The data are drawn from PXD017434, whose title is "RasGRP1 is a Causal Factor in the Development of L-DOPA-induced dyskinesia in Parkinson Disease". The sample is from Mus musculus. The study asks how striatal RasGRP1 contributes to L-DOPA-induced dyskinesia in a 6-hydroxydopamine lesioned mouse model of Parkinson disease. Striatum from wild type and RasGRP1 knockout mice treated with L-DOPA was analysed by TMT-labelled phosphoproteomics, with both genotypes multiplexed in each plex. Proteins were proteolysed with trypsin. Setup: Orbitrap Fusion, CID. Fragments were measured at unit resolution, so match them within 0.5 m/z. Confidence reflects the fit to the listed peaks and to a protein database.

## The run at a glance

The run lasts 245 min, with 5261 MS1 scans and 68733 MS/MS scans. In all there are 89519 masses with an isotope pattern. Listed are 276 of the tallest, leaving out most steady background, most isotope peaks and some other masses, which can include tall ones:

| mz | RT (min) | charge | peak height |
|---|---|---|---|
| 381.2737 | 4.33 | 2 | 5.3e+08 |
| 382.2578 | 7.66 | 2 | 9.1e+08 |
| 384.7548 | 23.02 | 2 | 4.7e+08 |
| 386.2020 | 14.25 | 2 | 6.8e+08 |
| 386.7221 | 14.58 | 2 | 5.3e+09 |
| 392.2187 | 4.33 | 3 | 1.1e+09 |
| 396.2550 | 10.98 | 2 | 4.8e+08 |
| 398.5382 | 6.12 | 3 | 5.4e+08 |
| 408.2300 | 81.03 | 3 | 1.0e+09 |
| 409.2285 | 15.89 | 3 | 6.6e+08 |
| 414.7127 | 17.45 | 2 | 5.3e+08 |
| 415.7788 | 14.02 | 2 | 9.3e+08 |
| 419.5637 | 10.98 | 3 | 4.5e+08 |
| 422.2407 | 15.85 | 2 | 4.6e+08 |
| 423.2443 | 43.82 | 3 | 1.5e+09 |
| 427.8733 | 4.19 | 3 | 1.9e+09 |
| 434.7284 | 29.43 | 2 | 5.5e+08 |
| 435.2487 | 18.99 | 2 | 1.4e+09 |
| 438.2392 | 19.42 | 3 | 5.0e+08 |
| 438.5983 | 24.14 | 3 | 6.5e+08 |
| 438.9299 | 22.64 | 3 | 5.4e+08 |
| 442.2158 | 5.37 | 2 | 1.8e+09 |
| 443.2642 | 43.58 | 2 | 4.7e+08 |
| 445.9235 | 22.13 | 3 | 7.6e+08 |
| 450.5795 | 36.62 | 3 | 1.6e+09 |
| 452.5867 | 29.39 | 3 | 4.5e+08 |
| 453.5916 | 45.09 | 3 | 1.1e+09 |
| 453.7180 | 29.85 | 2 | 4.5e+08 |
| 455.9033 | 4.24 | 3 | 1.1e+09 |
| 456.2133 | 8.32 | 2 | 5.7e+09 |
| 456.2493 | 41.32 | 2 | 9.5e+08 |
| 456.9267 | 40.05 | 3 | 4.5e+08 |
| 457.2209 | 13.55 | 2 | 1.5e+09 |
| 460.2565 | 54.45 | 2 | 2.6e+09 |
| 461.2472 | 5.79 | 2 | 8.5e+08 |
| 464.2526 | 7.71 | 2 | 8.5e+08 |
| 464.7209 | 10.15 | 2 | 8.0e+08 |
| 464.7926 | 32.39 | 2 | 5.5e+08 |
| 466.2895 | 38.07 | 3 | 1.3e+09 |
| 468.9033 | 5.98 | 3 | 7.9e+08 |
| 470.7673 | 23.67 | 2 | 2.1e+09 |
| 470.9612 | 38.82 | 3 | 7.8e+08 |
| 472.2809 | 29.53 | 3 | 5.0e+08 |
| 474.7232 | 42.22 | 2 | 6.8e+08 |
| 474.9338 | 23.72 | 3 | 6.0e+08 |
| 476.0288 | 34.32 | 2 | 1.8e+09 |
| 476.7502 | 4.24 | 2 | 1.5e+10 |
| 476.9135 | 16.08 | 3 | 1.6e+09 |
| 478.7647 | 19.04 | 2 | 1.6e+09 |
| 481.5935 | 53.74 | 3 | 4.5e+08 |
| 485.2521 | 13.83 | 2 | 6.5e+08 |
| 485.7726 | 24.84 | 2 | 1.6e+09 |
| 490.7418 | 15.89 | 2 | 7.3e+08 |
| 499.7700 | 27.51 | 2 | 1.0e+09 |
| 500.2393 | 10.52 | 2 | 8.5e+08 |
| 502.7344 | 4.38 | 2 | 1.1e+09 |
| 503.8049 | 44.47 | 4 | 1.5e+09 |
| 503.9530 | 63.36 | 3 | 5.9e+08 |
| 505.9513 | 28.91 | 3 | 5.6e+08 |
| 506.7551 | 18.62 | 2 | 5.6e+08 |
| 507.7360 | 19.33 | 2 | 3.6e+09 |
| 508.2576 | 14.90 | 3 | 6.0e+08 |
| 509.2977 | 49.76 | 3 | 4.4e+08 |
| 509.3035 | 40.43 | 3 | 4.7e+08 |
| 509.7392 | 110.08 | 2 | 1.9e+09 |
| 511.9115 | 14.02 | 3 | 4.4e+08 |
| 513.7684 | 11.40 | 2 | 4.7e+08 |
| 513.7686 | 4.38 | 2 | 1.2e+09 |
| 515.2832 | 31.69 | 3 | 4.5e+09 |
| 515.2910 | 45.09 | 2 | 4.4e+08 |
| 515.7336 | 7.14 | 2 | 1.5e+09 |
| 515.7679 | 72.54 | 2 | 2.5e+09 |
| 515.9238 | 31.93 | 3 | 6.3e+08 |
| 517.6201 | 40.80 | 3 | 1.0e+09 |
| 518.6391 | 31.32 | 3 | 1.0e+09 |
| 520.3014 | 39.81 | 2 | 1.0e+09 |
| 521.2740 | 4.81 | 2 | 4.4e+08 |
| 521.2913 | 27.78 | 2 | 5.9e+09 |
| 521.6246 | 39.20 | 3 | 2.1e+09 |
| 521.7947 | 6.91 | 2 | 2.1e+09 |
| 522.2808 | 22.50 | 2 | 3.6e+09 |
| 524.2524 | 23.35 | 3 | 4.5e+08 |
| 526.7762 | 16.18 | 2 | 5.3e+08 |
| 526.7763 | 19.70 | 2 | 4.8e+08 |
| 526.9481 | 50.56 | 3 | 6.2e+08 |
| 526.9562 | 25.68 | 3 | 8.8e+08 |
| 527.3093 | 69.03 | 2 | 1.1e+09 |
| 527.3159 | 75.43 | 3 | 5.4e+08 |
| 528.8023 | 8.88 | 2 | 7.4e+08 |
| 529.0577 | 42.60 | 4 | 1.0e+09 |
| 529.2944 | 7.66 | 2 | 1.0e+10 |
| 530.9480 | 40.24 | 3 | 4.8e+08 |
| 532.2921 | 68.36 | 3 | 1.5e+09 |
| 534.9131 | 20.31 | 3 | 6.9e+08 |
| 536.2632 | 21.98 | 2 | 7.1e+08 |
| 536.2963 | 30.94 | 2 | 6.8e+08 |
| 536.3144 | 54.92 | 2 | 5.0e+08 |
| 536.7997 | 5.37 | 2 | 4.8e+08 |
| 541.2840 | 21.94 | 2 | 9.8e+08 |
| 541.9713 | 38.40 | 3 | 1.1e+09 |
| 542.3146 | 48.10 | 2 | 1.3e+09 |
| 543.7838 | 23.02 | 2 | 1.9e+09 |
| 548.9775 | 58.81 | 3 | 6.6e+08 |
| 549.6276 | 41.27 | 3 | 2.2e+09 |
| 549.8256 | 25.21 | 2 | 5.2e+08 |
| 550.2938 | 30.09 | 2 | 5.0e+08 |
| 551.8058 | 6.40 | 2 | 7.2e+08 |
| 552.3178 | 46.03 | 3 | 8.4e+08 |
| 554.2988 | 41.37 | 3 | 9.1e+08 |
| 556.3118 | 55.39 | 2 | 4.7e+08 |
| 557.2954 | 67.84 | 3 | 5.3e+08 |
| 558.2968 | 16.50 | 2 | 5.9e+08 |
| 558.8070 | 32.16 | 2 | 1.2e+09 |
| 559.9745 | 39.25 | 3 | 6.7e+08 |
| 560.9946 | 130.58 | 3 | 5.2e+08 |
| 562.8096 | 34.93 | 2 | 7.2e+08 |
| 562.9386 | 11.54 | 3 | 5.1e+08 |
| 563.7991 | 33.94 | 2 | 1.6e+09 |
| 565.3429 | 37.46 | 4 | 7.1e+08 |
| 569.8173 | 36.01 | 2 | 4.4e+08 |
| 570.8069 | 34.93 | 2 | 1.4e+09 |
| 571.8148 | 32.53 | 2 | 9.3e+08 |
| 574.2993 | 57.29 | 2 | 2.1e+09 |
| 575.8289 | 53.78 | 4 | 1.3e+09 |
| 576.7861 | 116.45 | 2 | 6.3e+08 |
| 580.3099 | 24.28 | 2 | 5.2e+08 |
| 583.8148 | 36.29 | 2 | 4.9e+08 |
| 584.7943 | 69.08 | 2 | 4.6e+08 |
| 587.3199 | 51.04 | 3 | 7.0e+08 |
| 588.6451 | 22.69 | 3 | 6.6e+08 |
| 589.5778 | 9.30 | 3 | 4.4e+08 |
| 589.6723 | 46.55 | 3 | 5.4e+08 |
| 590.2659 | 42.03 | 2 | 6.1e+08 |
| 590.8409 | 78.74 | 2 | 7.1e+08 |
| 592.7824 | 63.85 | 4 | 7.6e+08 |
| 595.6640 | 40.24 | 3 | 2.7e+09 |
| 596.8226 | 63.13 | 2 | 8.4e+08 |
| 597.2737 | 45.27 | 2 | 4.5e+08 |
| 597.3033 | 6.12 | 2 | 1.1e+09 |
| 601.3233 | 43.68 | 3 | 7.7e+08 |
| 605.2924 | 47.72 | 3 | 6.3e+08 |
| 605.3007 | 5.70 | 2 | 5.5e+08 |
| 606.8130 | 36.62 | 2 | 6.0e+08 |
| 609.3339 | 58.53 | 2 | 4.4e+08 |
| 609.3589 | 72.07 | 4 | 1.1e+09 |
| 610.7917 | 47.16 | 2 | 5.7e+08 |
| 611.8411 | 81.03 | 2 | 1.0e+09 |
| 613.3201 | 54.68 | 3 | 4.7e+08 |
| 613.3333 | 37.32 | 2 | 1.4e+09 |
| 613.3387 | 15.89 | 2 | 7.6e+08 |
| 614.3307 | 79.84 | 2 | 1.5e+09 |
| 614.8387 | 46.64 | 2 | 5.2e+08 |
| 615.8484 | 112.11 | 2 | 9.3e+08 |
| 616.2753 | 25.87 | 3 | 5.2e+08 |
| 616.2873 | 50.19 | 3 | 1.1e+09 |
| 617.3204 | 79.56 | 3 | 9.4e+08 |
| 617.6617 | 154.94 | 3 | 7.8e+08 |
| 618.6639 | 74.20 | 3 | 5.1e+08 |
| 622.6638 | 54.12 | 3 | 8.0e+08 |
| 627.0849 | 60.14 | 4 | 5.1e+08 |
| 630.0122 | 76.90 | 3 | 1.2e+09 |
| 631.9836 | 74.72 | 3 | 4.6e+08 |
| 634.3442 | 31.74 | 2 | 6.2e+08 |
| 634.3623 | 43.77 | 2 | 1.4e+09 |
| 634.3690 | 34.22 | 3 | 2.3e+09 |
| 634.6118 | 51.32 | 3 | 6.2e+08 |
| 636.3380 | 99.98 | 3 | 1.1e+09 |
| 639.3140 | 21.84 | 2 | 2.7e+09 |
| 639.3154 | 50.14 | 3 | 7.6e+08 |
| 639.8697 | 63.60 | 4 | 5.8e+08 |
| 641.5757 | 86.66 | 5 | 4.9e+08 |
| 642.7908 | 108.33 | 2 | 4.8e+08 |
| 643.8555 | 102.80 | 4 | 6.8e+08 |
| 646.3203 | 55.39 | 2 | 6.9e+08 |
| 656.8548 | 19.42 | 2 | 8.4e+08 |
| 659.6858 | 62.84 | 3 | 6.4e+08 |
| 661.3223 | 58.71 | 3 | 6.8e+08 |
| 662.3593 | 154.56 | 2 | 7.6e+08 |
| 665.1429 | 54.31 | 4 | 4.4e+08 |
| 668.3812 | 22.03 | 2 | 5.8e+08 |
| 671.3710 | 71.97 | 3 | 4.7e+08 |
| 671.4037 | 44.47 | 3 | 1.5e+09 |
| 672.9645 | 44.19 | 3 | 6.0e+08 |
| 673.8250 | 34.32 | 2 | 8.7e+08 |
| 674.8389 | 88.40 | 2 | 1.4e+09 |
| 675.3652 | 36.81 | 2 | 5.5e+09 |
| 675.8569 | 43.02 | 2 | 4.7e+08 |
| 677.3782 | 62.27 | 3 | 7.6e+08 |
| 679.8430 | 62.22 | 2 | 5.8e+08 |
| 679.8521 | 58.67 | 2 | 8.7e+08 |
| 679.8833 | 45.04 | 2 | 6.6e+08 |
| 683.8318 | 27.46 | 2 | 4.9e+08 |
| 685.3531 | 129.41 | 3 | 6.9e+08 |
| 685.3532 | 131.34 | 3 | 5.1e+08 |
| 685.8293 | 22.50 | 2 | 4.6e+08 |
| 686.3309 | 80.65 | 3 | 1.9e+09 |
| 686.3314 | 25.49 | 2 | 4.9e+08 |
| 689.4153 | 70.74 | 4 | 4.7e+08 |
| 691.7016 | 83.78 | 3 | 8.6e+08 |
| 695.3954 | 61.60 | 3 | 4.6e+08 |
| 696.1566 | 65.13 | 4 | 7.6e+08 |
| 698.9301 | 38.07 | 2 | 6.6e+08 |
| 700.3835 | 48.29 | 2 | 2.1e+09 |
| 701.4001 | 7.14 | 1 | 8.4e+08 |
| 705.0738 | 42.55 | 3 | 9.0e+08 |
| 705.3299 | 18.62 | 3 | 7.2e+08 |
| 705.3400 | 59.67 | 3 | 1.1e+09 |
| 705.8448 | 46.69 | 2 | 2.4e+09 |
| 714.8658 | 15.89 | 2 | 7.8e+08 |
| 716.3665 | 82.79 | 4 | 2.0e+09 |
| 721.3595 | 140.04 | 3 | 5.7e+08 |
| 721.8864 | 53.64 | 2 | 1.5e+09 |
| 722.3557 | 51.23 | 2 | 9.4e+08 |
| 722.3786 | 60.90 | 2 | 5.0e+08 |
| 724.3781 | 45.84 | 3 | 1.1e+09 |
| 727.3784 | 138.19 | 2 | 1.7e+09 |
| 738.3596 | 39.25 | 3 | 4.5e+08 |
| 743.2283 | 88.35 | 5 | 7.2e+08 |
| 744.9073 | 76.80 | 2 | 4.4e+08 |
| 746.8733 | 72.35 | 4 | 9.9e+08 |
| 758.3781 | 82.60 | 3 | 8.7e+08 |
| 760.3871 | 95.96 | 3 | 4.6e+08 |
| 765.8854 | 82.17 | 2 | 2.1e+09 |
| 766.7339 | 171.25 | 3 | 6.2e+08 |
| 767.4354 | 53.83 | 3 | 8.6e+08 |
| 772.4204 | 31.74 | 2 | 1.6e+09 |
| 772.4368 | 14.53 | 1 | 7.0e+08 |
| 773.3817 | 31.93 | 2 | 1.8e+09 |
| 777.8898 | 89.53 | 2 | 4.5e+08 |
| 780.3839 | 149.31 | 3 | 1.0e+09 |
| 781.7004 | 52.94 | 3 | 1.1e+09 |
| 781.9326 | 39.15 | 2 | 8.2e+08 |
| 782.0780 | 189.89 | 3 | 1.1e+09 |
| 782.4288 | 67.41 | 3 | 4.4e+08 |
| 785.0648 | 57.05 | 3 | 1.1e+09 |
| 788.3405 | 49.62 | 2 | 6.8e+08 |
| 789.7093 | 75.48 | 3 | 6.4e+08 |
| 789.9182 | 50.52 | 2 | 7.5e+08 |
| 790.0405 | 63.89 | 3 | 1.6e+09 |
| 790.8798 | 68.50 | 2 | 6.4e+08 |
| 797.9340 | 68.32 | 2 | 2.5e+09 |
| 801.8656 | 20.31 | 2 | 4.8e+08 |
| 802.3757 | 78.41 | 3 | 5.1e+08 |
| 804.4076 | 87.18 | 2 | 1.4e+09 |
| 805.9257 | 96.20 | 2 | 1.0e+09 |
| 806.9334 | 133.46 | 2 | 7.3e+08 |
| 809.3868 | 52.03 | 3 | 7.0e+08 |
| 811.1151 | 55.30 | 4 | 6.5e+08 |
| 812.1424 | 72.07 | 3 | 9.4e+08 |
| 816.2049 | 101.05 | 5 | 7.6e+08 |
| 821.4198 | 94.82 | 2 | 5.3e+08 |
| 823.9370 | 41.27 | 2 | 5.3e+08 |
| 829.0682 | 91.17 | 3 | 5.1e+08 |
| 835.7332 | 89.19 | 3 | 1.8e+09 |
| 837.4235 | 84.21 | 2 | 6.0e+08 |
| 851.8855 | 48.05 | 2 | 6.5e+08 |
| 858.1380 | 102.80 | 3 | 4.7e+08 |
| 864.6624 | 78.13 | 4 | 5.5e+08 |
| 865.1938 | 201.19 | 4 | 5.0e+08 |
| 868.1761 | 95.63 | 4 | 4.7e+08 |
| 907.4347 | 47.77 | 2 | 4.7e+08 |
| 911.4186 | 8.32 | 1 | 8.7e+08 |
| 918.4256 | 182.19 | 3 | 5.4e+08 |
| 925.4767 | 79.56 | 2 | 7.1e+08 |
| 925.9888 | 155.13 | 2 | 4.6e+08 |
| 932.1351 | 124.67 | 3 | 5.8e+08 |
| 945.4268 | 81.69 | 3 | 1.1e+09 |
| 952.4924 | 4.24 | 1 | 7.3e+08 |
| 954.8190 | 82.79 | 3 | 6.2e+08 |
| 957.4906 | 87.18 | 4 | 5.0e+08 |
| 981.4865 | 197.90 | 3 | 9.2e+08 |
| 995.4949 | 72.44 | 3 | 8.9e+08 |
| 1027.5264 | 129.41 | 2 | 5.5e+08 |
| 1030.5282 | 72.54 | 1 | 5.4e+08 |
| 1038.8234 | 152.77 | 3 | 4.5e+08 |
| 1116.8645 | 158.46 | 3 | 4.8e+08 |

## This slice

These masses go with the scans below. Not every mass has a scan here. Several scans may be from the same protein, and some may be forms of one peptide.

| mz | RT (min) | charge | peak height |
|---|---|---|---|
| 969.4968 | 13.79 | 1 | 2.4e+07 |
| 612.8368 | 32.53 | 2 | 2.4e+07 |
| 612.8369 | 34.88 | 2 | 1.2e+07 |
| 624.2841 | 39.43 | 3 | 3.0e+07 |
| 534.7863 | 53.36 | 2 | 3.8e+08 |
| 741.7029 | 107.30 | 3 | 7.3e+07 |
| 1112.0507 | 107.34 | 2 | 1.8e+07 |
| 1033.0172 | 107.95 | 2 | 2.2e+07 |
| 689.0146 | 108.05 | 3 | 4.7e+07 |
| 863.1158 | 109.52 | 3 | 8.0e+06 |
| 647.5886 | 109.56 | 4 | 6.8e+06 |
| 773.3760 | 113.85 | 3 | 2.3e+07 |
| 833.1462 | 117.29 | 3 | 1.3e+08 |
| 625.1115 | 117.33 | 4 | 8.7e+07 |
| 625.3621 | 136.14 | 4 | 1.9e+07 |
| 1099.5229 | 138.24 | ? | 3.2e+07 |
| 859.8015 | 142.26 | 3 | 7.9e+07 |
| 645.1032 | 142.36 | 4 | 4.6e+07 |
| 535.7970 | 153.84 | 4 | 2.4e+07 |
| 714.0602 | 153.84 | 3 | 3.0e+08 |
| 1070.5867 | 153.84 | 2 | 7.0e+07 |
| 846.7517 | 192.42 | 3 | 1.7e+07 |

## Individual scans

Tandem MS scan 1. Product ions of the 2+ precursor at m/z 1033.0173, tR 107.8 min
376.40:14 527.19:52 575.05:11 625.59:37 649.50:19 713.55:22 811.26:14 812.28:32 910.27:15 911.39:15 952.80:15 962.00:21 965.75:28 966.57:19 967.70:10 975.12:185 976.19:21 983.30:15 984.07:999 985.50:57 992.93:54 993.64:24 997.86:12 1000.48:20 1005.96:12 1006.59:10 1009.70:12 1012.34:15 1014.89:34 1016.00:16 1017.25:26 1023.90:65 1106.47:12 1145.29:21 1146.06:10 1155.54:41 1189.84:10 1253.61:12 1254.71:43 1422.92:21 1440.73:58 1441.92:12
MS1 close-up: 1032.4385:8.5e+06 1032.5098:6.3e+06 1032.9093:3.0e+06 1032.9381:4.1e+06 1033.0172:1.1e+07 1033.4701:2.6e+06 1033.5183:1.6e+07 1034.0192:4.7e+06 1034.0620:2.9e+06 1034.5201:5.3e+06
Sequence: [TMT6plex]-S[Phospho]LDGEVGTGQYATTK[TMT6plex] (prob. 99%)
Fragment assignments:
precursor-H3PO4^2	984.07
precursor-H2O^2	1023.90
y12	1440.73
b3-H3PO4	527.19
y10	1254.71
b5-H3PO4	713.55
y12-H2O	1422.92
y12+i	1441.92

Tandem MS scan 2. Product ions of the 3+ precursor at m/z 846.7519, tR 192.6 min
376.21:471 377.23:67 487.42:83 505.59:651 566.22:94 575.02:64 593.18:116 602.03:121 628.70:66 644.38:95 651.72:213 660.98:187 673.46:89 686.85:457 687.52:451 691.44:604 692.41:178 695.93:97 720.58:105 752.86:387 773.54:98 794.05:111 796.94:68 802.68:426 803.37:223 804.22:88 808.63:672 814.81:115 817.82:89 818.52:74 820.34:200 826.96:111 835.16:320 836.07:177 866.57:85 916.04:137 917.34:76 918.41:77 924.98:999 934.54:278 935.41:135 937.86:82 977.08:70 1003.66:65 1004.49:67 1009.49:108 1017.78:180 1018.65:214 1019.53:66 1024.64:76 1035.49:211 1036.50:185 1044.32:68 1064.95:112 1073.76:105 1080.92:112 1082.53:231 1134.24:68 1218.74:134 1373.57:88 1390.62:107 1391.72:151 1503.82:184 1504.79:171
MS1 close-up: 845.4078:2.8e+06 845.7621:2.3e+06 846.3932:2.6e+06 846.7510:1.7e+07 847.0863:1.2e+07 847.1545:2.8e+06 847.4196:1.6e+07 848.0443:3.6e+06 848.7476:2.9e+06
Sequence: [TMT6plex]-TFLETS[Phospho]TETALTNEWEK[TMT6plex] (prob. 40%); alternatively [TMT6plex]-TFLET[Phospho]STETALTNEWEK[TMT6plex] (prob. 20%); alternatively [TMT6plex]-TFLETSTET[Phospho]ALTNEWEK[TMT6plex] (prob. 20%); alternatively [TMT6plex]-TFLETST[Phospho]ETALTNEWEK[TMT6plex] (prob. 15%)
Fragment assignments under the best match:
y2	505.59
y3	691.44
y1	376.21
b10-H2O^2	686.85
b12^2	802.68
y5	934.54
y6	1035.49
y4	820.34
b11	1503.82
b15^2	1017.78
y3+i	692.41
b11+i	1504.79
y5+i	935.41
b8	1218.74
b12-H2O^2	794.05
b10	1390.62
b4	720.58
b10^2	695.93
y3-H2O	673.46
y2-H2O	487.42
y5-NH3	917.34
y1+i	377.23
y7^2	575.02

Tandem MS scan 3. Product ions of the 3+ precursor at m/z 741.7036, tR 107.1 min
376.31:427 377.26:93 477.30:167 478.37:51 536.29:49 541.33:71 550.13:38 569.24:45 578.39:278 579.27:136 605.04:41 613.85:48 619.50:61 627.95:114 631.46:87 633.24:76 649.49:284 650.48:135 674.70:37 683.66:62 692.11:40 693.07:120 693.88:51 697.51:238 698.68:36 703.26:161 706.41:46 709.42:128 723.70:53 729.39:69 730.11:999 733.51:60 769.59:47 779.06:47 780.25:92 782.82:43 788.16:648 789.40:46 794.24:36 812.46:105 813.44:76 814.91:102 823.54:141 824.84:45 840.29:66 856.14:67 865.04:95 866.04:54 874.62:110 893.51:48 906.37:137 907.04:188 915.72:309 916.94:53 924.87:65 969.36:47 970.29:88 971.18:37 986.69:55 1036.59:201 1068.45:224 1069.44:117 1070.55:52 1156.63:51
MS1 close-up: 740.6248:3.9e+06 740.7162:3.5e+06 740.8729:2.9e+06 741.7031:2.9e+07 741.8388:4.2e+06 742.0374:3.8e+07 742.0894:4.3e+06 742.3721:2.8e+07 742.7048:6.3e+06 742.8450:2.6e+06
Sequence: [TMT6plex]-DSVS[Phospho]AAEVGTGQYATTK[TMT6plex] (prob. 55%); alternatively [TMT6plex]-DS[Phospho]VSAAEVGTGQYATTK[TMT6plex] (prob. 45%)
Fragment assignments under the best match:
b13^2	788.16
y1	376.31
b16-H2O^2	915.72
y4	649.49
y3	578.39
b12-H2O^2	697.51
b8	1068.45
y2	477.30
b14^2	823.54
y3+i	579.27
y4+i	650.48
precursor-H3PO4^3	709.42
b8+i	1069.44
y10^2	627.95
y5	812.46
b15-H2O^2	865.04
y1+i	377.26
y4-H2O	631.46
b6	840.29
y2+i	478.37
b10^2	613.85
b7	969.36
b12^2	706.41

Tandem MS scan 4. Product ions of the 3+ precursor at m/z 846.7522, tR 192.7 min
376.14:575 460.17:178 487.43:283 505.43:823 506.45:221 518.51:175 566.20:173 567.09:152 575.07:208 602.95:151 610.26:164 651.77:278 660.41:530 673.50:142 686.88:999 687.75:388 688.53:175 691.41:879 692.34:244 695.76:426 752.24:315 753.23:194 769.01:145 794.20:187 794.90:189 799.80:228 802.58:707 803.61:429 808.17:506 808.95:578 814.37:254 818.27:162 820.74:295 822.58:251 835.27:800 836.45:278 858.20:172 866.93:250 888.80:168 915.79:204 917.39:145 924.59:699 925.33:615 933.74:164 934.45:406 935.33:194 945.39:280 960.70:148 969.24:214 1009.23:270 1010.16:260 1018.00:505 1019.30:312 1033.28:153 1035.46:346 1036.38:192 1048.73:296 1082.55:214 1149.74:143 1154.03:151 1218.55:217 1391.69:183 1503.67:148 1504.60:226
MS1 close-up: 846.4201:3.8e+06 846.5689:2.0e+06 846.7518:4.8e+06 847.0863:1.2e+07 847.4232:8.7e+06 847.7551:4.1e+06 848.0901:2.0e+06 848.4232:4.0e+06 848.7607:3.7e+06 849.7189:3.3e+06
Sequence: [TMT6plex]-TFLETS[Phospho]TETALTNEWEK[TMT6plex] (prob. 30%); alternatively [TMT6plex]-TFLETSTET[Phospho]ALTNEWEK[TMT6plex] (prob. 25%); alternatively [TMT6plex]-TFLET[Phospho]STETALTNEWEK[TMT6plex] (prob. 20%); alternatively [TMT6plex]-TFLETST[Phospho]ETALTNEWEK[TMT6plex] (prob. 10%)
Fragment assignments under the best match:
b10-H2O^2	686.88
y3	691.41
y2	505.43
b14^2	924.59
y1	376.14
b9^2	660.41
b10^2	695.76
y5	934.45
y6	1035.46
b11^2	752.24
precursor-H3PO4^3	814.37
y3+i	692.34
y2+i	506.45
b8	1218.55
y7^2	575.07
y5+i	935.33
y6+i	1036.38
y6^2	518.51
y8^2 or b8^2	610.26
b16-H3PO4^2	1033.28
b11	1503.67
y5-NH3	917.39

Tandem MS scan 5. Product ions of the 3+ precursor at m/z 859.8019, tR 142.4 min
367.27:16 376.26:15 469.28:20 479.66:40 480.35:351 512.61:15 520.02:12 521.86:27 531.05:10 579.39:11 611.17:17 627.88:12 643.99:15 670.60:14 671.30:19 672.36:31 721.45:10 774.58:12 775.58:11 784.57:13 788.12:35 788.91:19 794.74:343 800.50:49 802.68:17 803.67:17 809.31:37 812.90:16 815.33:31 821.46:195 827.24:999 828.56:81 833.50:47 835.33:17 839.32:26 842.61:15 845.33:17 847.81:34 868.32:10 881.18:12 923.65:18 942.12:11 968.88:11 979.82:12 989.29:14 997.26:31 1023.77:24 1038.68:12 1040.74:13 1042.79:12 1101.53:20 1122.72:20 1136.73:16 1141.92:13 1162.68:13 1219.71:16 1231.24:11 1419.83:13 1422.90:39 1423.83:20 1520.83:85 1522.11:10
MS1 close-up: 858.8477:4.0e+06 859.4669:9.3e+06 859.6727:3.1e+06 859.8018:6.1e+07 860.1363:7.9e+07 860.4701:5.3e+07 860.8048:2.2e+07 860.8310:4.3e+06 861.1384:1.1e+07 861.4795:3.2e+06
Sequence: [TMT6plex]-GIS[Phospho]QTNLITTVT[Phospho]PEK[TMT6plex]K[TMT6plex] (prob. 70%); alternatively [TMT6plex]-GISQT[Phospho]NLITTVT[Phospho]PEK[TMT6plex]K[TMT6plex] (prob. 10%); alternatively [TMT6plex]-GIS[Phospho]QTNLIT[Phospho]TVTPEK[TMT6plex]K[TMT6plex] (prob. 5%); alternatively [TMT6plex]-GIS[Phospho]QTNLITT[Phospho]VTPEK[TMT6plex]K[TMT6plex] (prob. 5%)
Fragment assignments under the best match:
precursor-H3PO4^3	827.24
y4^2	480.35
b12-H3PO4	1520.83
b13-H3PO4^2	809.31
y8-H3PO4^2	672.36
y13-H2O^2	997.26
y5-H3PO4^2	521.86
b3-H3PO4	469.28

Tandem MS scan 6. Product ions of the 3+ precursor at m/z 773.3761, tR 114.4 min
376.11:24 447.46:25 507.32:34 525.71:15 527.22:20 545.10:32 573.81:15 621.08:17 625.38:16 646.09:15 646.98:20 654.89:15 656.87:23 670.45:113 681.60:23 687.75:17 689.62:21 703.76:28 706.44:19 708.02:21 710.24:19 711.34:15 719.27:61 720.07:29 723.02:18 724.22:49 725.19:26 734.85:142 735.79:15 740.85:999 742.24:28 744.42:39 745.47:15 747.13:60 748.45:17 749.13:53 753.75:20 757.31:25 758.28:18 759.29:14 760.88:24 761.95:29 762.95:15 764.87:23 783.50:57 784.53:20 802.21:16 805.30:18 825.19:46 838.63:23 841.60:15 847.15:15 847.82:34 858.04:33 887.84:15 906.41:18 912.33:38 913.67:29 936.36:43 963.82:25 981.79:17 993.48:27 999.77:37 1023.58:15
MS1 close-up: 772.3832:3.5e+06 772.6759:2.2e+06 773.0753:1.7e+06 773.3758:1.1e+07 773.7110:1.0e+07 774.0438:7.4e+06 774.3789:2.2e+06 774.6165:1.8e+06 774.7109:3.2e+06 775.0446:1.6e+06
Sequence: [TMT6plex]-SLDGASVS[Phospho]ENHEIYMK[TMT6plex] (prob. 50%); alternatively [TMT6plex]-SLDGAS[Phospho]VSENHEIYMK[TMT6plex] (prob. 30%); alternatively [TMT6plex]-S[Phospho]LDGASVSENHEIYMK[TMT6plex] (prob. 15%)
Fragment assignments under the best match:
precursor-H3PO4^3	740.85
y3	670.45
b12-H3PO4^2	719.27
y4	783.50
y2	507.32
y13-H3PO4^2	838.63
y4+i	784.53
y8^2	646.98

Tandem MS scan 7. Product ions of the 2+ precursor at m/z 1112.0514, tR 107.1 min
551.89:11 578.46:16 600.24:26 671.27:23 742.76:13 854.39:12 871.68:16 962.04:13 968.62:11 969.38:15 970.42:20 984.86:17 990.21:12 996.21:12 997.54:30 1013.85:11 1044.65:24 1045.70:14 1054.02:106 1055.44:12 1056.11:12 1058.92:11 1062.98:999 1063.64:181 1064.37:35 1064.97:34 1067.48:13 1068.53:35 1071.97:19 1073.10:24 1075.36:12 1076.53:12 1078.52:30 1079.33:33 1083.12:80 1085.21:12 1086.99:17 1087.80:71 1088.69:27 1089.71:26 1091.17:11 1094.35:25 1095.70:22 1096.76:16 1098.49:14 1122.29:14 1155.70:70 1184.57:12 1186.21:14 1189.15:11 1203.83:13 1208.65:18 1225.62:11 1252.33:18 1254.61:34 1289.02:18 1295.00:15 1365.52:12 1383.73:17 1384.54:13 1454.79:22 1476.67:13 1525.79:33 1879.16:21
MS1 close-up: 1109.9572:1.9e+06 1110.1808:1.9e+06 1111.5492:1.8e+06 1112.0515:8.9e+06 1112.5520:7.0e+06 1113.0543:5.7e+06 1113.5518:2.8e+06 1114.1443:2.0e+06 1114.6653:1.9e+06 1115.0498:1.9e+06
Sequence: [TMT6plex]-DSVS[Phospho]AAEVGTGQYATTK[TMT6plex] (prob. 60%); alternatively [TMT6plex]-DS[Phospho]VSAAEVGTGQYATTK[TMT6plex] (prob. 40%)
Fragment assignments under the best match:
precursor-H3PO4^2	1062.98
y9	1155.70
b8	1068.53
y10	1254.61
y13	1525.79
y7	997.54
b4-H3PO4	600.24
b5-H3PO4	671.27
y12	1454.79
b8-H3PO4	970.42
b13-H3PO4	1476.67

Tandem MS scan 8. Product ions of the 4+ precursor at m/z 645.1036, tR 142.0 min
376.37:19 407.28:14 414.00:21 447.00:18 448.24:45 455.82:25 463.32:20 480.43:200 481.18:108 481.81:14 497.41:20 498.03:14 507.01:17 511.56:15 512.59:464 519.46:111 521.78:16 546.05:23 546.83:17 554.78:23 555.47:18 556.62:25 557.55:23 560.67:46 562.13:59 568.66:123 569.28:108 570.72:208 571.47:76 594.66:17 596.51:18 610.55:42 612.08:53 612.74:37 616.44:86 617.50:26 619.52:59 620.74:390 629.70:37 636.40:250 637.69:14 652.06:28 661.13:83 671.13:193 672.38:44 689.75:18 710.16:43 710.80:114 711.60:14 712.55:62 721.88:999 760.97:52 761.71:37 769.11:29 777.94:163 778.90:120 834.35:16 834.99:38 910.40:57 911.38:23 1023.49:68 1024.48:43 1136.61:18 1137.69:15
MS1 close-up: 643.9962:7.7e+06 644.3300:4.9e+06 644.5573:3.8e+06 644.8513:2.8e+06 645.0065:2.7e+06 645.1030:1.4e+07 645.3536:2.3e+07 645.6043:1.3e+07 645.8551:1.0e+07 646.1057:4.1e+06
Sequence: [TMT6plex]-GIS[Phospho]QTNLITTVT[Phospho]PEK[TMT6plex]K[TMT6plex] (prob. 65%); alternatively [TMT6plex]-GISQT[Phospho]NLITTVT[Phospho]PEK[TMT6plex]K[TMT6plex] (prob. 30%)
Fragment assignments under the best match:
y8^2	721.88
b7^2	512.59
precursor-H3PO4^4	620.74
b9-H3PO4^2 or y5^2	570.72
y4^2	480.43
y9^2	777.94
b8^2	568.66
b11-H2O^2 or b11-NH3^2	710.80
b10-H2O^2	661.13
b7	1023.49
b9^2	619.52
b6	910.40
b12-H3PO4^2	760.97
y8-H3PO4^2	672.38
b7+i	1024.48
b6+i	911.38
b8	1136.61
b8+i	1137.69

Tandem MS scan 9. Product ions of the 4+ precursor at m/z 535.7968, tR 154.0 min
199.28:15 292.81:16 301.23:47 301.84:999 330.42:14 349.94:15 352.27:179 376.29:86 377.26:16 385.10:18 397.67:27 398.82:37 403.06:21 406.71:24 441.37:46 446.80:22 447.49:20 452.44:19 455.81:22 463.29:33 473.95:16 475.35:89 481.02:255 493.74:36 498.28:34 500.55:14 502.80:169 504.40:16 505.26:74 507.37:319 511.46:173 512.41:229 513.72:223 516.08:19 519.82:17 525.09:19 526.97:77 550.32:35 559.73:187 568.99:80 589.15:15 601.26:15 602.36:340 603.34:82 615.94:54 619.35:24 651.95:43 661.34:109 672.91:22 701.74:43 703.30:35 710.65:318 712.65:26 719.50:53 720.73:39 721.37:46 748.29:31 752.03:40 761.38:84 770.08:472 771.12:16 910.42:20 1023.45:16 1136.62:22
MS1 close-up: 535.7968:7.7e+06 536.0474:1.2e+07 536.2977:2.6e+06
Sequence: [TMT6plex]-GIS[Phospho]QTNLITTVTPEK[TMT6plex] (prob. 80%); alternatively [TMT6plex]-GISQT[Phospho]NLITTVTPEK[TMT6plex] (prob. 15%)
Fragment assignments under the best match:
y3^2	301.84
b12^2	770.08
y3	602.36
b11-H2O^2	710.65
b7^2	512.41
y8^2 or b8-H2O^2	559.73
y4^2	352.27
precursor-H3PO4^4	511.46
y7^2	502.80
y1	376.29
b12-H2O^2 or b12-NH3^2	761.38
y3+i	603.34
b8^2	568.99
y2	505.26
y9^2	615.94
b11^2	719.50
y7-H2O^2	493.74
y4	703.30
b7-H3PO4^2	463.29
b9^2	619.35
b8	1136.62
y10^2	672.91
y1+i	377.26

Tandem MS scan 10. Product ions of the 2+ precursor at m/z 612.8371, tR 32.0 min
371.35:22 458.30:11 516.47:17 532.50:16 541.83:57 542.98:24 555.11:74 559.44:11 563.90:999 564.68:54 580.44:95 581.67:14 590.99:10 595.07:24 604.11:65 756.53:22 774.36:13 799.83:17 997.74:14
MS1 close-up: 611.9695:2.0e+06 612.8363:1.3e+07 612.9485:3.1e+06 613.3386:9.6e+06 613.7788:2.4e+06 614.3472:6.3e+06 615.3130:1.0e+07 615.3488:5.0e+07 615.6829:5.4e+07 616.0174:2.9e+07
Sequence: [TMT6plex]-RLS[Phospho]TSPVR (prob. 55%); alternatively [TMT6plex]-RLST[Phospho]SPVR (prob. 5%); alternatively [TMT6plex]-RLSTS[Phospho]PVR (prob. 5%)
Fragment assignments under the best match:
precursor-H3PO4^2	563.90
precursor-H2O^2	604.11
y3	371.35
b5-H3PO4	756.53

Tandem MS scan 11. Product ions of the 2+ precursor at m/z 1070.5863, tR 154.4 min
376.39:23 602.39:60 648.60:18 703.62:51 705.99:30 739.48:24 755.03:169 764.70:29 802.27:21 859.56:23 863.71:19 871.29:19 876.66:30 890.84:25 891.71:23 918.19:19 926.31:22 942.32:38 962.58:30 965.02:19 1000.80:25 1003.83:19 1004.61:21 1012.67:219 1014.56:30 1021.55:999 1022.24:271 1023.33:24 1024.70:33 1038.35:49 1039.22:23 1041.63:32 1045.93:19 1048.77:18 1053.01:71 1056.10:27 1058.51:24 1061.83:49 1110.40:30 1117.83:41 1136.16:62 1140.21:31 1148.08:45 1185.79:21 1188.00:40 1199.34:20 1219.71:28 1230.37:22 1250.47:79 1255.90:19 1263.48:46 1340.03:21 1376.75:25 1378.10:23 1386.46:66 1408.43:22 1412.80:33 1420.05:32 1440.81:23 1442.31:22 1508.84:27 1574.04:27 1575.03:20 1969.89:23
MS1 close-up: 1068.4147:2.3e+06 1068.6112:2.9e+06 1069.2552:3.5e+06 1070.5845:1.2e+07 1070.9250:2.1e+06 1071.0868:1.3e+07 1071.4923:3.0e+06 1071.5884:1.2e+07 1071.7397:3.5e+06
Sequence: [TMT6plex]-GIS[Phospho]QTNLITTVTPEK[TMT6plex] (prob. 55%); alternatively [TMT6plex]-GISQT[Phospho]NLITTVTPEK[TMT6plex] (prob. 45%)
Fragment assignments under the best match:
precursor-H3PO4^2	1021.55
y3	602.39
y4	703.62
precursor-H2O^2	1061.83
y8	1117.83
b9-H2O	1219.71
y12	1574.04
y1	376.39
b12-H3PO4	1440.81
b11-H3PO4	1340.03
y7	1004.61
y12+i	1575.03

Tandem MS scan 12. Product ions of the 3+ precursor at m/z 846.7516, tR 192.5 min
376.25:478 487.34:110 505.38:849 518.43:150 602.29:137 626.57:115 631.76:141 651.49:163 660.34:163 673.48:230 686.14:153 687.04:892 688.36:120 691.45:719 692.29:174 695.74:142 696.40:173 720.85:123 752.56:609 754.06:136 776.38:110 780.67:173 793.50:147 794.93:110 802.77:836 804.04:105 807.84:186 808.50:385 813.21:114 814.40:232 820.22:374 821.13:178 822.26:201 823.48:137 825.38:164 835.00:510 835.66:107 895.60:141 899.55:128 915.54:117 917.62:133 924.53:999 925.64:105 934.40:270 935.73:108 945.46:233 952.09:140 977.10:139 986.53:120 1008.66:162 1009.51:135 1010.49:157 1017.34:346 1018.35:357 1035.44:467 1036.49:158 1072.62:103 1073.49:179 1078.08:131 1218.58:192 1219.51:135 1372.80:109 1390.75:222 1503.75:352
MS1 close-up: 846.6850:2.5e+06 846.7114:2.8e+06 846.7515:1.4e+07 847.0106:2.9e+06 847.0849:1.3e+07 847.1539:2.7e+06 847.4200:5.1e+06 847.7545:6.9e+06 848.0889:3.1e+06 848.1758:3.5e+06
Sequence: [TMT6plex]-TFLETS[Phospho]TETALTNEWEK[TMT6plex] (prob. 60%); alternatively [TMT6plex]-TFLET[Phospho]STETALTNEWEK[TMT6plex] (prob. 15%); alternatively [TMT6plex]-TFLETST[Phospho]ETALTNEWEK[TMT6plex] (prob. 15%); alternatively [TMT6plex]-TFLETSTET[Phospho]ALTNEWEK[TMT6plex] (prob. 5%)
Fragment assignments under the best match:
b14^2	924.53
b10-H2O^2	687.04
y2	505.38
b12^2	802.77
y3	691.45
b11^2	752.56
y1	376.25
y6	1035.44
y4	820.22
b11	1503.75
b15^2	1017.34
y5	934.40
precursor-H3PO4^3	814.40
y3-H2O	673.48
b10	1390.75
b8	1218.58
y4+i	821.13
y3+i	692.29
b9-H2O^2	651.49
b9^2	660.34
b15-H2O^2	1008.66
y6+i	1036.49
y6^2	518.43
a5	793.50
b10^2	695.74
b12-H3PO4^2	754.06
b14-H2O^2	915.54
y11^2	776.38
y2-H2O	487.34

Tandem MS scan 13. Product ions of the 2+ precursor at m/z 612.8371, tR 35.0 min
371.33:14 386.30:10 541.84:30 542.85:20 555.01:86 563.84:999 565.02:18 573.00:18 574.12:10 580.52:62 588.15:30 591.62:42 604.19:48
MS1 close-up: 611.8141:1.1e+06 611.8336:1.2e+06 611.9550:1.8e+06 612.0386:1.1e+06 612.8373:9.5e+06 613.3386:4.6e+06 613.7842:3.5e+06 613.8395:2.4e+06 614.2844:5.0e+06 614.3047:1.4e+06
Sequence: no confident match

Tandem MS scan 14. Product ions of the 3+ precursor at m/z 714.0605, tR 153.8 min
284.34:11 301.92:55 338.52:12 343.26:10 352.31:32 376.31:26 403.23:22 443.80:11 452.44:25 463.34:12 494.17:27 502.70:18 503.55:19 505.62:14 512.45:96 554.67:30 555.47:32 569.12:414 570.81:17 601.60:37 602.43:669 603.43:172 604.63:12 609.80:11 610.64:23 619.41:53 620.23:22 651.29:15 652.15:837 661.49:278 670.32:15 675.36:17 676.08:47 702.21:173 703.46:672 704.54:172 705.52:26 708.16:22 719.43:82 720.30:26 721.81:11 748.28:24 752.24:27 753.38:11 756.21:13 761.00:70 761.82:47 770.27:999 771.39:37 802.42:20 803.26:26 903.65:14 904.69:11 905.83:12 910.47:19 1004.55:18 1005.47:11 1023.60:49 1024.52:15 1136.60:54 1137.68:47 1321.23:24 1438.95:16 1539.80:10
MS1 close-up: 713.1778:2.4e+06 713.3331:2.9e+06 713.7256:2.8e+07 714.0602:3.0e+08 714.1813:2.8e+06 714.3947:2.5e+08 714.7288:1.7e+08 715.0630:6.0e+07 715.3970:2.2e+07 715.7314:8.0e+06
Sequence: [TMT6plex]-GIS[Phospho]QTNLITTVTPEK[TMT6plex] (prob. 60%); alternatively [TMT6plex]-GISQT[Phospho]NLITTVTPEK[TMT6plex] (prob. 35%)
Fragment assignments under the best match:
b12^2	770.27
y4	703.46
y3	602.43
b8^2	569.12
y4+i	704.54
y3+i	603.43
b7^2	512.45
b11^2	719.43
b12-H2O^2	761.00
y3^2	301.92
b8	1136.60
b9^2	619.41
b7	1023.60
b8+i	1137.68
y4^2	352.31
y1	376.31
y6^2	452.44
precursor-H2O^3	708.16
y5	802.42
b7+i	1024.52

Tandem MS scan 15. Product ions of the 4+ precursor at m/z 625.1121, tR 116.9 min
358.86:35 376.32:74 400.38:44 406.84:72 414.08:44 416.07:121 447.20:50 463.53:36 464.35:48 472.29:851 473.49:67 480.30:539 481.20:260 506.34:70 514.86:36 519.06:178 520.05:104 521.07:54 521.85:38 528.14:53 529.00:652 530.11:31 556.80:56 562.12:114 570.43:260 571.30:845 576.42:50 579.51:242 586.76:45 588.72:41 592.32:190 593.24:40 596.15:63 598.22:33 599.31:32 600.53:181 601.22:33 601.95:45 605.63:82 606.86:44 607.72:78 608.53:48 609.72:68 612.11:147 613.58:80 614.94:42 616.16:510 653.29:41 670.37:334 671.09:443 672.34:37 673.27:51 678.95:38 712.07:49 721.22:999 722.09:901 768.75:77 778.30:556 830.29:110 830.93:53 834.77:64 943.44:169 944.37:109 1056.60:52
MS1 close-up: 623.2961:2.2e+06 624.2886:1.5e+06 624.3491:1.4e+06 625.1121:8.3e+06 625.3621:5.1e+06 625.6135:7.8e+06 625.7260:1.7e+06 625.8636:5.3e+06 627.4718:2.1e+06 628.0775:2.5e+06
Sequence: [TMT6plex]-GISQTNLITTVT[Phospho]PEK[TMT6plex]K[TMT6plex] (prob. 95%)
Fragment assignments:
y8^2 or b12-H3PO4^2	721.22
b7^2	472.29
y6-H3PO4^2 or y5^2	571.30
b8^2	529.00
y9^2	778.30
y4^2	480.30
b11-H2O^2	670.37
b9-H2O^2	570.43
b9^2	579.51
precursor-H3PO4^4	600.53
y9^3	519.06
b7	943.44
b6	830.29
b7+i	944.37
y1	376.32
b8	1056.60
b2	400.38

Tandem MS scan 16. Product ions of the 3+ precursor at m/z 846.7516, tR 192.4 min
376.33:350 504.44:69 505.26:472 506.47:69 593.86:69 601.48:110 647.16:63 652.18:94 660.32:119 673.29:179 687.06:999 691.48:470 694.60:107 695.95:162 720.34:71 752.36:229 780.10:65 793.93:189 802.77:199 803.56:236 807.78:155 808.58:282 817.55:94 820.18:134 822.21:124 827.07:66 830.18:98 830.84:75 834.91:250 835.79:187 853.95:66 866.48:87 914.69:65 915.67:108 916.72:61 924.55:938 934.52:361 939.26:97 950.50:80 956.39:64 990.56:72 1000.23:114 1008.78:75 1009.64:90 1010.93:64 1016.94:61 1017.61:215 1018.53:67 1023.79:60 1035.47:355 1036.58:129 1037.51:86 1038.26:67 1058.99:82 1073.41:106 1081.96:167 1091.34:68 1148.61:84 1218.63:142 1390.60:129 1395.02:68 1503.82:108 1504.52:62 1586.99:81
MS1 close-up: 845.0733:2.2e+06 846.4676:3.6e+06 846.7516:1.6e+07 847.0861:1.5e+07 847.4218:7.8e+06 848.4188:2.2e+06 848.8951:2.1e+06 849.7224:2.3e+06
Sequence: [TMT6plex]-TFLETS[Phospho]TETALTNEWEK[TMT6plex] (prob. 45%); alternatively [TMT6plex]-TFLET[Phospho]STETALTNEWEK[TMT6plex] (prob. 30%); alternatively [TMT6plex]-TFLETST[Phospho]ETALTNEWEK[TMT6plex] (prob. 15%); alternatively [TMT6plex]-TFLETSTET[Phospho]ALTNEWEK[TMT6plex] (prob. 5%)
Fragment assignments under the best match:
b10-H2O^2	687.06
b14^2	924.55
y2	505.26
y3	691.48
y5	934.52
y6	1035.47
y1	376.33
b11^2	752.36
b15^2 or y6-H2O	1017.61
b12^2	802.77
b12-H2O^2	793.93
y3-H2O	673.29
b16^2	1081.96
b10^2	695.95
b8	1218.63
b10	1390.60
y6+i	1036.58
b9^2	660.32
b14-H2O^2	915.67
b11	1503.82
y7	1148.61
b4	720.34
b10-H3PO4^2	647.16

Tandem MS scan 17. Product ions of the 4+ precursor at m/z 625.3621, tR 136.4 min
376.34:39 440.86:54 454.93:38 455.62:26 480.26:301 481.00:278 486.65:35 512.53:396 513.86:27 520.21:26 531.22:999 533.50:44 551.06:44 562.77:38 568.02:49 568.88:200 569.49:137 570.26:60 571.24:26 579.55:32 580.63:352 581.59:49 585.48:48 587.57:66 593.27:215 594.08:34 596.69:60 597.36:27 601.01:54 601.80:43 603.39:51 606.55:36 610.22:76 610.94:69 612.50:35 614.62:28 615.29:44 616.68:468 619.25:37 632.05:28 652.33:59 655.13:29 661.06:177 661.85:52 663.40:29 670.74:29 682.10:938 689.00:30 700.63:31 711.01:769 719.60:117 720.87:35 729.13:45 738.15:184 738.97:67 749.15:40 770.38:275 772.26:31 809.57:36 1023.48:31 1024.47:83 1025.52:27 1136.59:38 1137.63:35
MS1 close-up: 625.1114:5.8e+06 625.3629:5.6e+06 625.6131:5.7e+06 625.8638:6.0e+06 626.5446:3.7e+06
Sequence: [TMT6plex]-GISQT[Phospho]NLITTVTPEK[TMT6plex]K[TMT6plex] with an M+1 precursor (prob. 75%); alternatively [TMT6plex]-GIS[Phospho]QTNLITTVTPEK[TMT6plex]K[TMT6plex] with an M+1 precursor (prob. 20%)
Fragment assignments under the best match:
y5^2	531.22
b7^2	512.53
y6^2	580.63
y4^2	480.26
b12^2	770.38
b8^2	568.88
y9^2	738.15
b10-H2O^2	661.06
b11^2	719.60
b4	615.29
y1	376.34
b8	1136.59
b7	1023.48
b4-H2O	597.36

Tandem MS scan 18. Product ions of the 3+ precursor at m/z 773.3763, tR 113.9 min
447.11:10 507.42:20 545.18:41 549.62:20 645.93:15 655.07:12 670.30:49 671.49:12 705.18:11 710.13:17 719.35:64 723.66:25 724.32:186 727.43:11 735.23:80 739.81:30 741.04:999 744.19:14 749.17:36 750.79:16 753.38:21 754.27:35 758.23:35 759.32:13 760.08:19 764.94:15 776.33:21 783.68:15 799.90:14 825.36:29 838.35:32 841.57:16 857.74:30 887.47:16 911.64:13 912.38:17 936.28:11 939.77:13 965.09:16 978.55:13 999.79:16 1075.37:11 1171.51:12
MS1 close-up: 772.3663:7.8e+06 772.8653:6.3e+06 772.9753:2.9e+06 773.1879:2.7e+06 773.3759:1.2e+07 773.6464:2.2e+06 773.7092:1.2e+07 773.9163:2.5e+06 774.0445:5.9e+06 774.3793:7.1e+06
Sequence: [TMT6plex]-SLDGAS[Phospho]VSENHEIYMK[TMT6plex] (prob. 80%); alternatively [TMT6plex]-SLDGASVS[Phospho]ENHEIYMK[TMT6plex] (prob. 15%)
Fragment assignments under the best match:
precursor-H3PO4^3	741.04
b12-H3PO4^2	719.35
y3	670.30
b3	545.18
y13-H3PO4^2	838.35
b14-H3PO4^2	857.74
y10^2	739.81
b13-H3PO4^2	776.33
y3+i	671.49
b10-H3PO4	1171.51

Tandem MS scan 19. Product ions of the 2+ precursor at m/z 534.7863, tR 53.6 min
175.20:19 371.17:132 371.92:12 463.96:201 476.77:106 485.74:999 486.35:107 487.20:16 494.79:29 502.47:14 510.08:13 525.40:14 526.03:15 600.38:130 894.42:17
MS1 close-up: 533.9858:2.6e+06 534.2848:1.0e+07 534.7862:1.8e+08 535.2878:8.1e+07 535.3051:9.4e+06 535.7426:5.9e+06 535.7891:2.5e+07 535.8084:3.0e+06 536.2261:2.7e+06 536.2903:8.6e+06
Sequence: [TMT6plex]-LSTS[Phospho]PVR (prob. 30%); alternatively [TMT6plex]-LS[Phospho]TSPVR (prob. 15%)
Fragment assignments under the best match:
precursor-H3PO4^2	485.74
y3	371.17
b4-H3PO4	600.38
b6	894.42

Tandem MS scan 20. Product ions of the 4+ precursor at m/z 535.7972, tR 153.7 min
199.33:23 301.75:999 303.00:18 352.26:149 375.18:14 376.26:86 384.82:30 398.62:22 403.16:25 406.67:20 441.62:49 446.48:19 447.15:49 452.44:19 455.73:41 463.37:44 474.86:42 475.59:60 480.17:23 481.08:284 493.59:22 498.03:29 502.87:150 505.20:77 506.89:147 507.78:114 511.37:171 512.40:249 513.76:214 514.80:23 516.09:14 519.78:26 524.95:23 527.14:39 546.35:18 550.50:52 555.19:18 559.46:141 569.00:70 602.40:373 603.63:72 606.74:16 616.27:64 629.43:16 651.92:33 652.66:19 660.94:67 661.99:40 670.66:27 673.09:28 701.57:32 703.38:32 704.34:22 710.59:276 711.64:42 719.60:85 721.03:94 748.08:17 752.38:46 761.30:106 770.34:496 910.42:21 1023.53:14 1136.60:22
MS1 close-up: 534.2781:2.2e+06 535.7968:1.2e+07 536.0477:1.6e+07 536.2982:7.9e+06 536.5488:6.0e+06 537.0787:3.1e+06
Sequence: [TMT6plex]-GIS[Phospho]QTNLITTVTPEK[TMT6plex] (prob. 70%); alternatively [TMT6plex]-GISQT[Phospho]NLITTVTPEK[TMT6plex] (prob. 25%)
Fragment assignments under the best match:
y3^2	301.75
b12^2	770.34
y3	602.40
b11-H2O^2	710.59
b7^2	512.40
precursor-H3PO4^4	511.37
y7^2	502.87
y4^2	352.26
y8^2	559.46
b12-H2O^2 or b12-NH3^2	761.30
b12-H3PO4^2	721.03
y1	376.26
b11^2	719.60
y2	505.20
b8^2	569.00
b10-H2O^2	660.94
b7-H3PO4^2	463.37
y4	703.38
y10^2	673.09
b11-H3PO4^2	670.66
b8-H3PO4^2	519.78
b8	1136.60
b6	910.42
b7	1023.53

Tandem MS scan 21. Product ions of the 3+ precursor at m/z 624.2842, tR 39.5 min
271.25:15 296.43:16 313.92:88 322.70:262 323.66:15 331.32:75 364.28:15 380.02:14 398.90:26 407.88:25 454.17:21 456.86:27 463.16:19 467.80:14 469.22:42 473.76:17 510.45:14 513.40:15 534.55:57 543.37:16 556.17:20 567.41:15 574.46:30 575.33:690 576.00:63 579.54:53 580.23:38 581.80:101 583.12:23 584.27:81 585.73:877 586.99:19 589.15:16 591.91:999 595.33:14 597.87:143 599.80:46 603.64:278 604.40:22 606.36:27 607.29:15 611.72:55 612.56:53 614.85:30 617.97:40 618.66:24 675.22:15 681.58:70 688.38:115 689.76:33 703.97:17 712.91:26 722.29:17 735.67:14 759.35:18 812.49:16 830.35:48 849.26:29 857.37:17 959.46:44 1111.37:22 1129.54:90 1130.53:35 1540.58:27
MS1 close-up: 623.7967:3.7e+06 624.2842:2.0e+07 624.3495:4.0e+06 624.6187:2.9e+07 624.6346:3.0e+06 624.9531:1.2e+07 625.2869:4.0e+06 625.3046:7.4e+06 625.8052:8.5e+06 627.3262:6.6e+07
Sequence: [TMT6plex]-DEVDAAEST[Phospho]PTDRR (prob. 80%); alternatively [TMT6plex]-DEVDAAES[Phospho]TPTDRR (prob. 15%); alternatively [TMT6plex]-DEVDAAESTPT[Phospho]DRR (prob. 5%)
Fragment assignments under the best match:
precursor-H3PO4^3	591.91
y5^2	322.70
b4	688.38
b9-H3PO4	1129.54
y5-H2O^2 or y2-NH3	313.92
y2	331.32
b6	830.35
b7	959.46
b9-H3PO4+i	1130.53
b13^2	849.26
y7^2	456.86
b12	1540.58
y7-H3PO4^2	407.88

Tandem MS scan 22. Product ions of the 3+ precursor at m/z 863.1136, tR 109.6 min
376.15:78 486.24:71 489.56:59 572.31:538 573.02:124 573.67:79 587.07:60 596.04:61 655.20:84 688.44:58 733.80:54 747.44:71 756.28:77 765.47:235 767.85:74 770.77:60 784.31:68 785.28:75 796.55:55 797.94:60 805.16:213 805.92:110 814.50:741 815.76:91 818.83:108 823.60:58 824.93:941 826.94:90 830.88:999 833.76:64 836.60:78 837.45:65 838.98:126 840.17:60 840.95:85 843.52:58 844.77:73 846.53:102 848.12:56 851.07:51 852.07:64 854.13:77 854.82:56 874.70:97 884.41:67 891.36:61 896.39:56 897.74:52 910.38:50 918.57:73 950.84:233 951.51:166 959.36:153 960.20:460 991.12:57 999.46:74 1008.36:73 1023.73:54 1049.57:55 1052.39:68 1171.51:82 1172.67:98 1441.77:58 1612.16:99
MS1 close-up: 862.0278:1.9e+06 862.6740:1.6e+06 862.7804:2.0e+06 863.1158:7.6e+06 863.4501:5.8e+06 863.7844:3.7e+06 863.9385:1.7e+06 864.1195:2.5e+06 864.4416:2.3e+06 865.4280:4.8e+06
Sequence: [TMT6plex]-QQPALEQFPEAAAHST[Phospho]PVK[TMT6plex] (prob. 85%); alternatively [TMT6plex]-QQPALEQFPEAAAHS[Phospho]TPVK[TMT6plex] (prob. 15%)
Fragment assignments under the best match:
precursor-H3PO4^3	830.88
y3	572.31
b16-H3PO4^2 or y6-H2O	959.36
y13^2	846.53
b14^2	874.70
y4-H3PO4	655.20
b8	1171.51
y1	376.15
b16-H2O^2	999.46
b2	486.24
y9^2	596.04
b6	896.39

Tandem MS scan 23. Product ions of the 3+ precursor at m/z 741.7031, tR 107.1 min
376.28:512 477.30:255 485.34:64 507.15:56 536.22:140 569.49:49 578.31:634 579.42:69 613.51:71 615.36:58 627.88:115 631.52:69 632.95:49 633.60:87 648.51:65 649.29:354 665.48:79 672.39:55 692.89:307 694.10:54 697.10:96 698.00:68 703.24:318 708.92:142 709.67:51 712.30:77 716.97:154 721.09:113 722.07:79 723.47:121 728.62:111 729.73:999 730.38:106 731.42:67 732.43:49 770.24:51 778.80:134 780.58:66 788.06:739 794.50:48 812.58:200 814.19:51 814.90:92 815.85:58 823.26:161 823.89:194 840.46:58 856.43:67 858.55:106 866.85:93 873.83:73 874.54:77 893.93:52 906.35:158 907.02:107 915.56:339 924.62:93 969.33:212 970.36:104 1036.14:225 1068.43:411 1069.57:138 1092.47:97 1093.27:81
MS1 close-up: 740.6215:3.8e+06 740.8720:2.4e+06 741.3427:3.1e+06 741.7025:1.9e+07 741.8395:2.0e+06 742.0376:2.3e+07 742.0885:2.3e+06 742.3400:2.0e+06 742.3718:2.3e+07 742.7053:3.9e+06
Sequence: [TMT6plex]-DSVS[Phospho]AAEVGTGQYATTK[TMT6plex] (prob. 50%); alternatively [TMT6plex]-DS[Phospho]VSAAEVGTGQYATTK[TMT6plex] (prob. 45%)
Fragment assignments under the best match:
b13^2	788.06
y3	578.31
y1	376.28
b8	1068.43
y4	649.29
b16-H2O^2	915.56
y2	477.30
b7	969.33
b14^2 or b6-NH3	823.26
b8+i	1069.57
b13-H2O^2	778.80
y10^2	627.88
b7+i	970.36
b16^2	924.62
b15^2	873.83
y3+i	579.42
b6	840.46
y5-H2O	794.50

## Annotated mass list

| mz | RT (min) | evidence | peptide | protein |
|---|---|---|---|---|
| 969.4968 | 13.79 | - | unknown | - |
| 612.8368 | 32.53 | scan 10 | [TMT6plex]-RLS[Phospho]TSPVR (uncertain) | Epb41l3, if the peptide is right |
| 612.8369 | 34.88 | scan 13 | unknown | - |
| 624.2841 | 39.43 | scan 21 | [TMT6plex]-DEVDAAEST[Phospho]PTDRR (site uncertain) | Epb41l3 |
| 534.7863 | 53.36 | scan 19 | [TMT6plex]-LSTS[Phospho]PVR (only a guess) | Epb41l3, if the peptide is right |
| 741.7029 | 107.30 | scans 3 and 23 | [TMT6plex]-DSVS[Phospho]AAEVGTGQYATTK[TMT6plex] (site uncertain) | Epb41l3 |
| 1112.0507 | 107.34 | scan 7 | [TMT6plex]-DSVS[Phospho]AAEVGTGQYATTK[TMT6plex] (site uncertain) | Epb41l3 |
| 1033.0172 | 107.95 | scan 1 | [TMT6plex]-S[Phospho]LDGEVGTGQYATTK[TMT6plex] | a variant or close relative of Epb41l3 |
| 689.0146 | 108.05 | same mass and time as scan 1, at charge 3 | [TMT6plex]-S[Phospho]LDGEVGTGQYATTK[TMT6plex] | a variant or close relative of Epb41l3 |
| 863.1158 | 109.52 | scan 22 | [TMT6plex]-QQPALEQFPEAAAHST[Phospho]PVK[TMT6plex] (site uncertain) | Epb41l3 |
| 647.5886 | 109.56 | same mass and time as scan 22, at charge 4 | [TMT6plex]-QQPALEQFPEAAAHST[Phospho]PVK[TMT6plex] (site uncertain) | Epb41l3 |
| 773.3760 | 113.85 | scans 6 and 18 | [TMT6plex]-SLDGAS[Phospho]VSENHEIYMK[TMT6plex] (site uncertain) | Epb41l3 |
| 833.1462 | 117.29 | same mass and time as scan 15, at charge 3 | [TMT6plex]-GISQTNLITTVT[Phospho]PEK[TMT6plex]K[TMT6plex] | Epb41l3 |
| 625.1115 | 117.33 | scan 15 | [TMT6plex]-GISQTNLITTVT[Phospho]PEK[TMT6plex]K[TMT6plex] | Epb41l3 |
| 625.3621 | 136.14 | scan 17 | [TMT6plex]-GISQT[Phospho]NLITTVTPEK[TMT6plex]K[TMT6plex] with an M+1 precursor (site uncertain) | Epb41l3 |
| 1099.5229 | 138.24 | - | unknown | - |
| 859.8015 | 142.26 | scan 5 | [TMT6plex]-GIS[Phospho]QTNLITTVT[Phospho]PEK[TMT6plex]K[TMT6plex] (site uncertain) | Epb41l3 |
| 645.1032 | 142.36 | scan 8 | [TMT6plex]-GIS[Phospho]QTNLITTVT[Phospho]PEK[TMT6plex]K[TMT6plex] (site uncertain) | Epb41l3 |
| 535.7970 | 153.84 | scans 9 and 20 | [TMT6plex]-GIS[Phospho]QTNLITTVTPEK[TMT6plex] (site uncertain) | Epb41l3 |
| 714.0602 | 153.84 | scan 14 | [TMT6plex]-GIS[Phospho]QTNLITTVTPEK[TMT6plex] (site uncertain) | Epb41l3 |
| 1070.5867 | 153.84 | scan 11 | [TMT6plex]-GIS[Phospho]QTNLITTVTPEK[TMT6plex] (site uncertain) | Epb41l3 |
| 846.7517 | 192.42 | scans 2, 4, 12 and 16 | [TMT6plex]-TFLETS[Phospho]TETALTNEWEK[TMT6plex] (site uncertain) | Epb41l3 |

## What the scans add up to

- Scans 1, 2, 3, 4, 5, 6, 7, 8, 9, 11, 12, 14, 15, 16, 17, 18, 20, 21, 22 and 23: 8 peptides of Band 4.1-like protein 3 (Epb41l3, Q9WV92) or of its close relatives. Scans 10 and 19 may belong here too.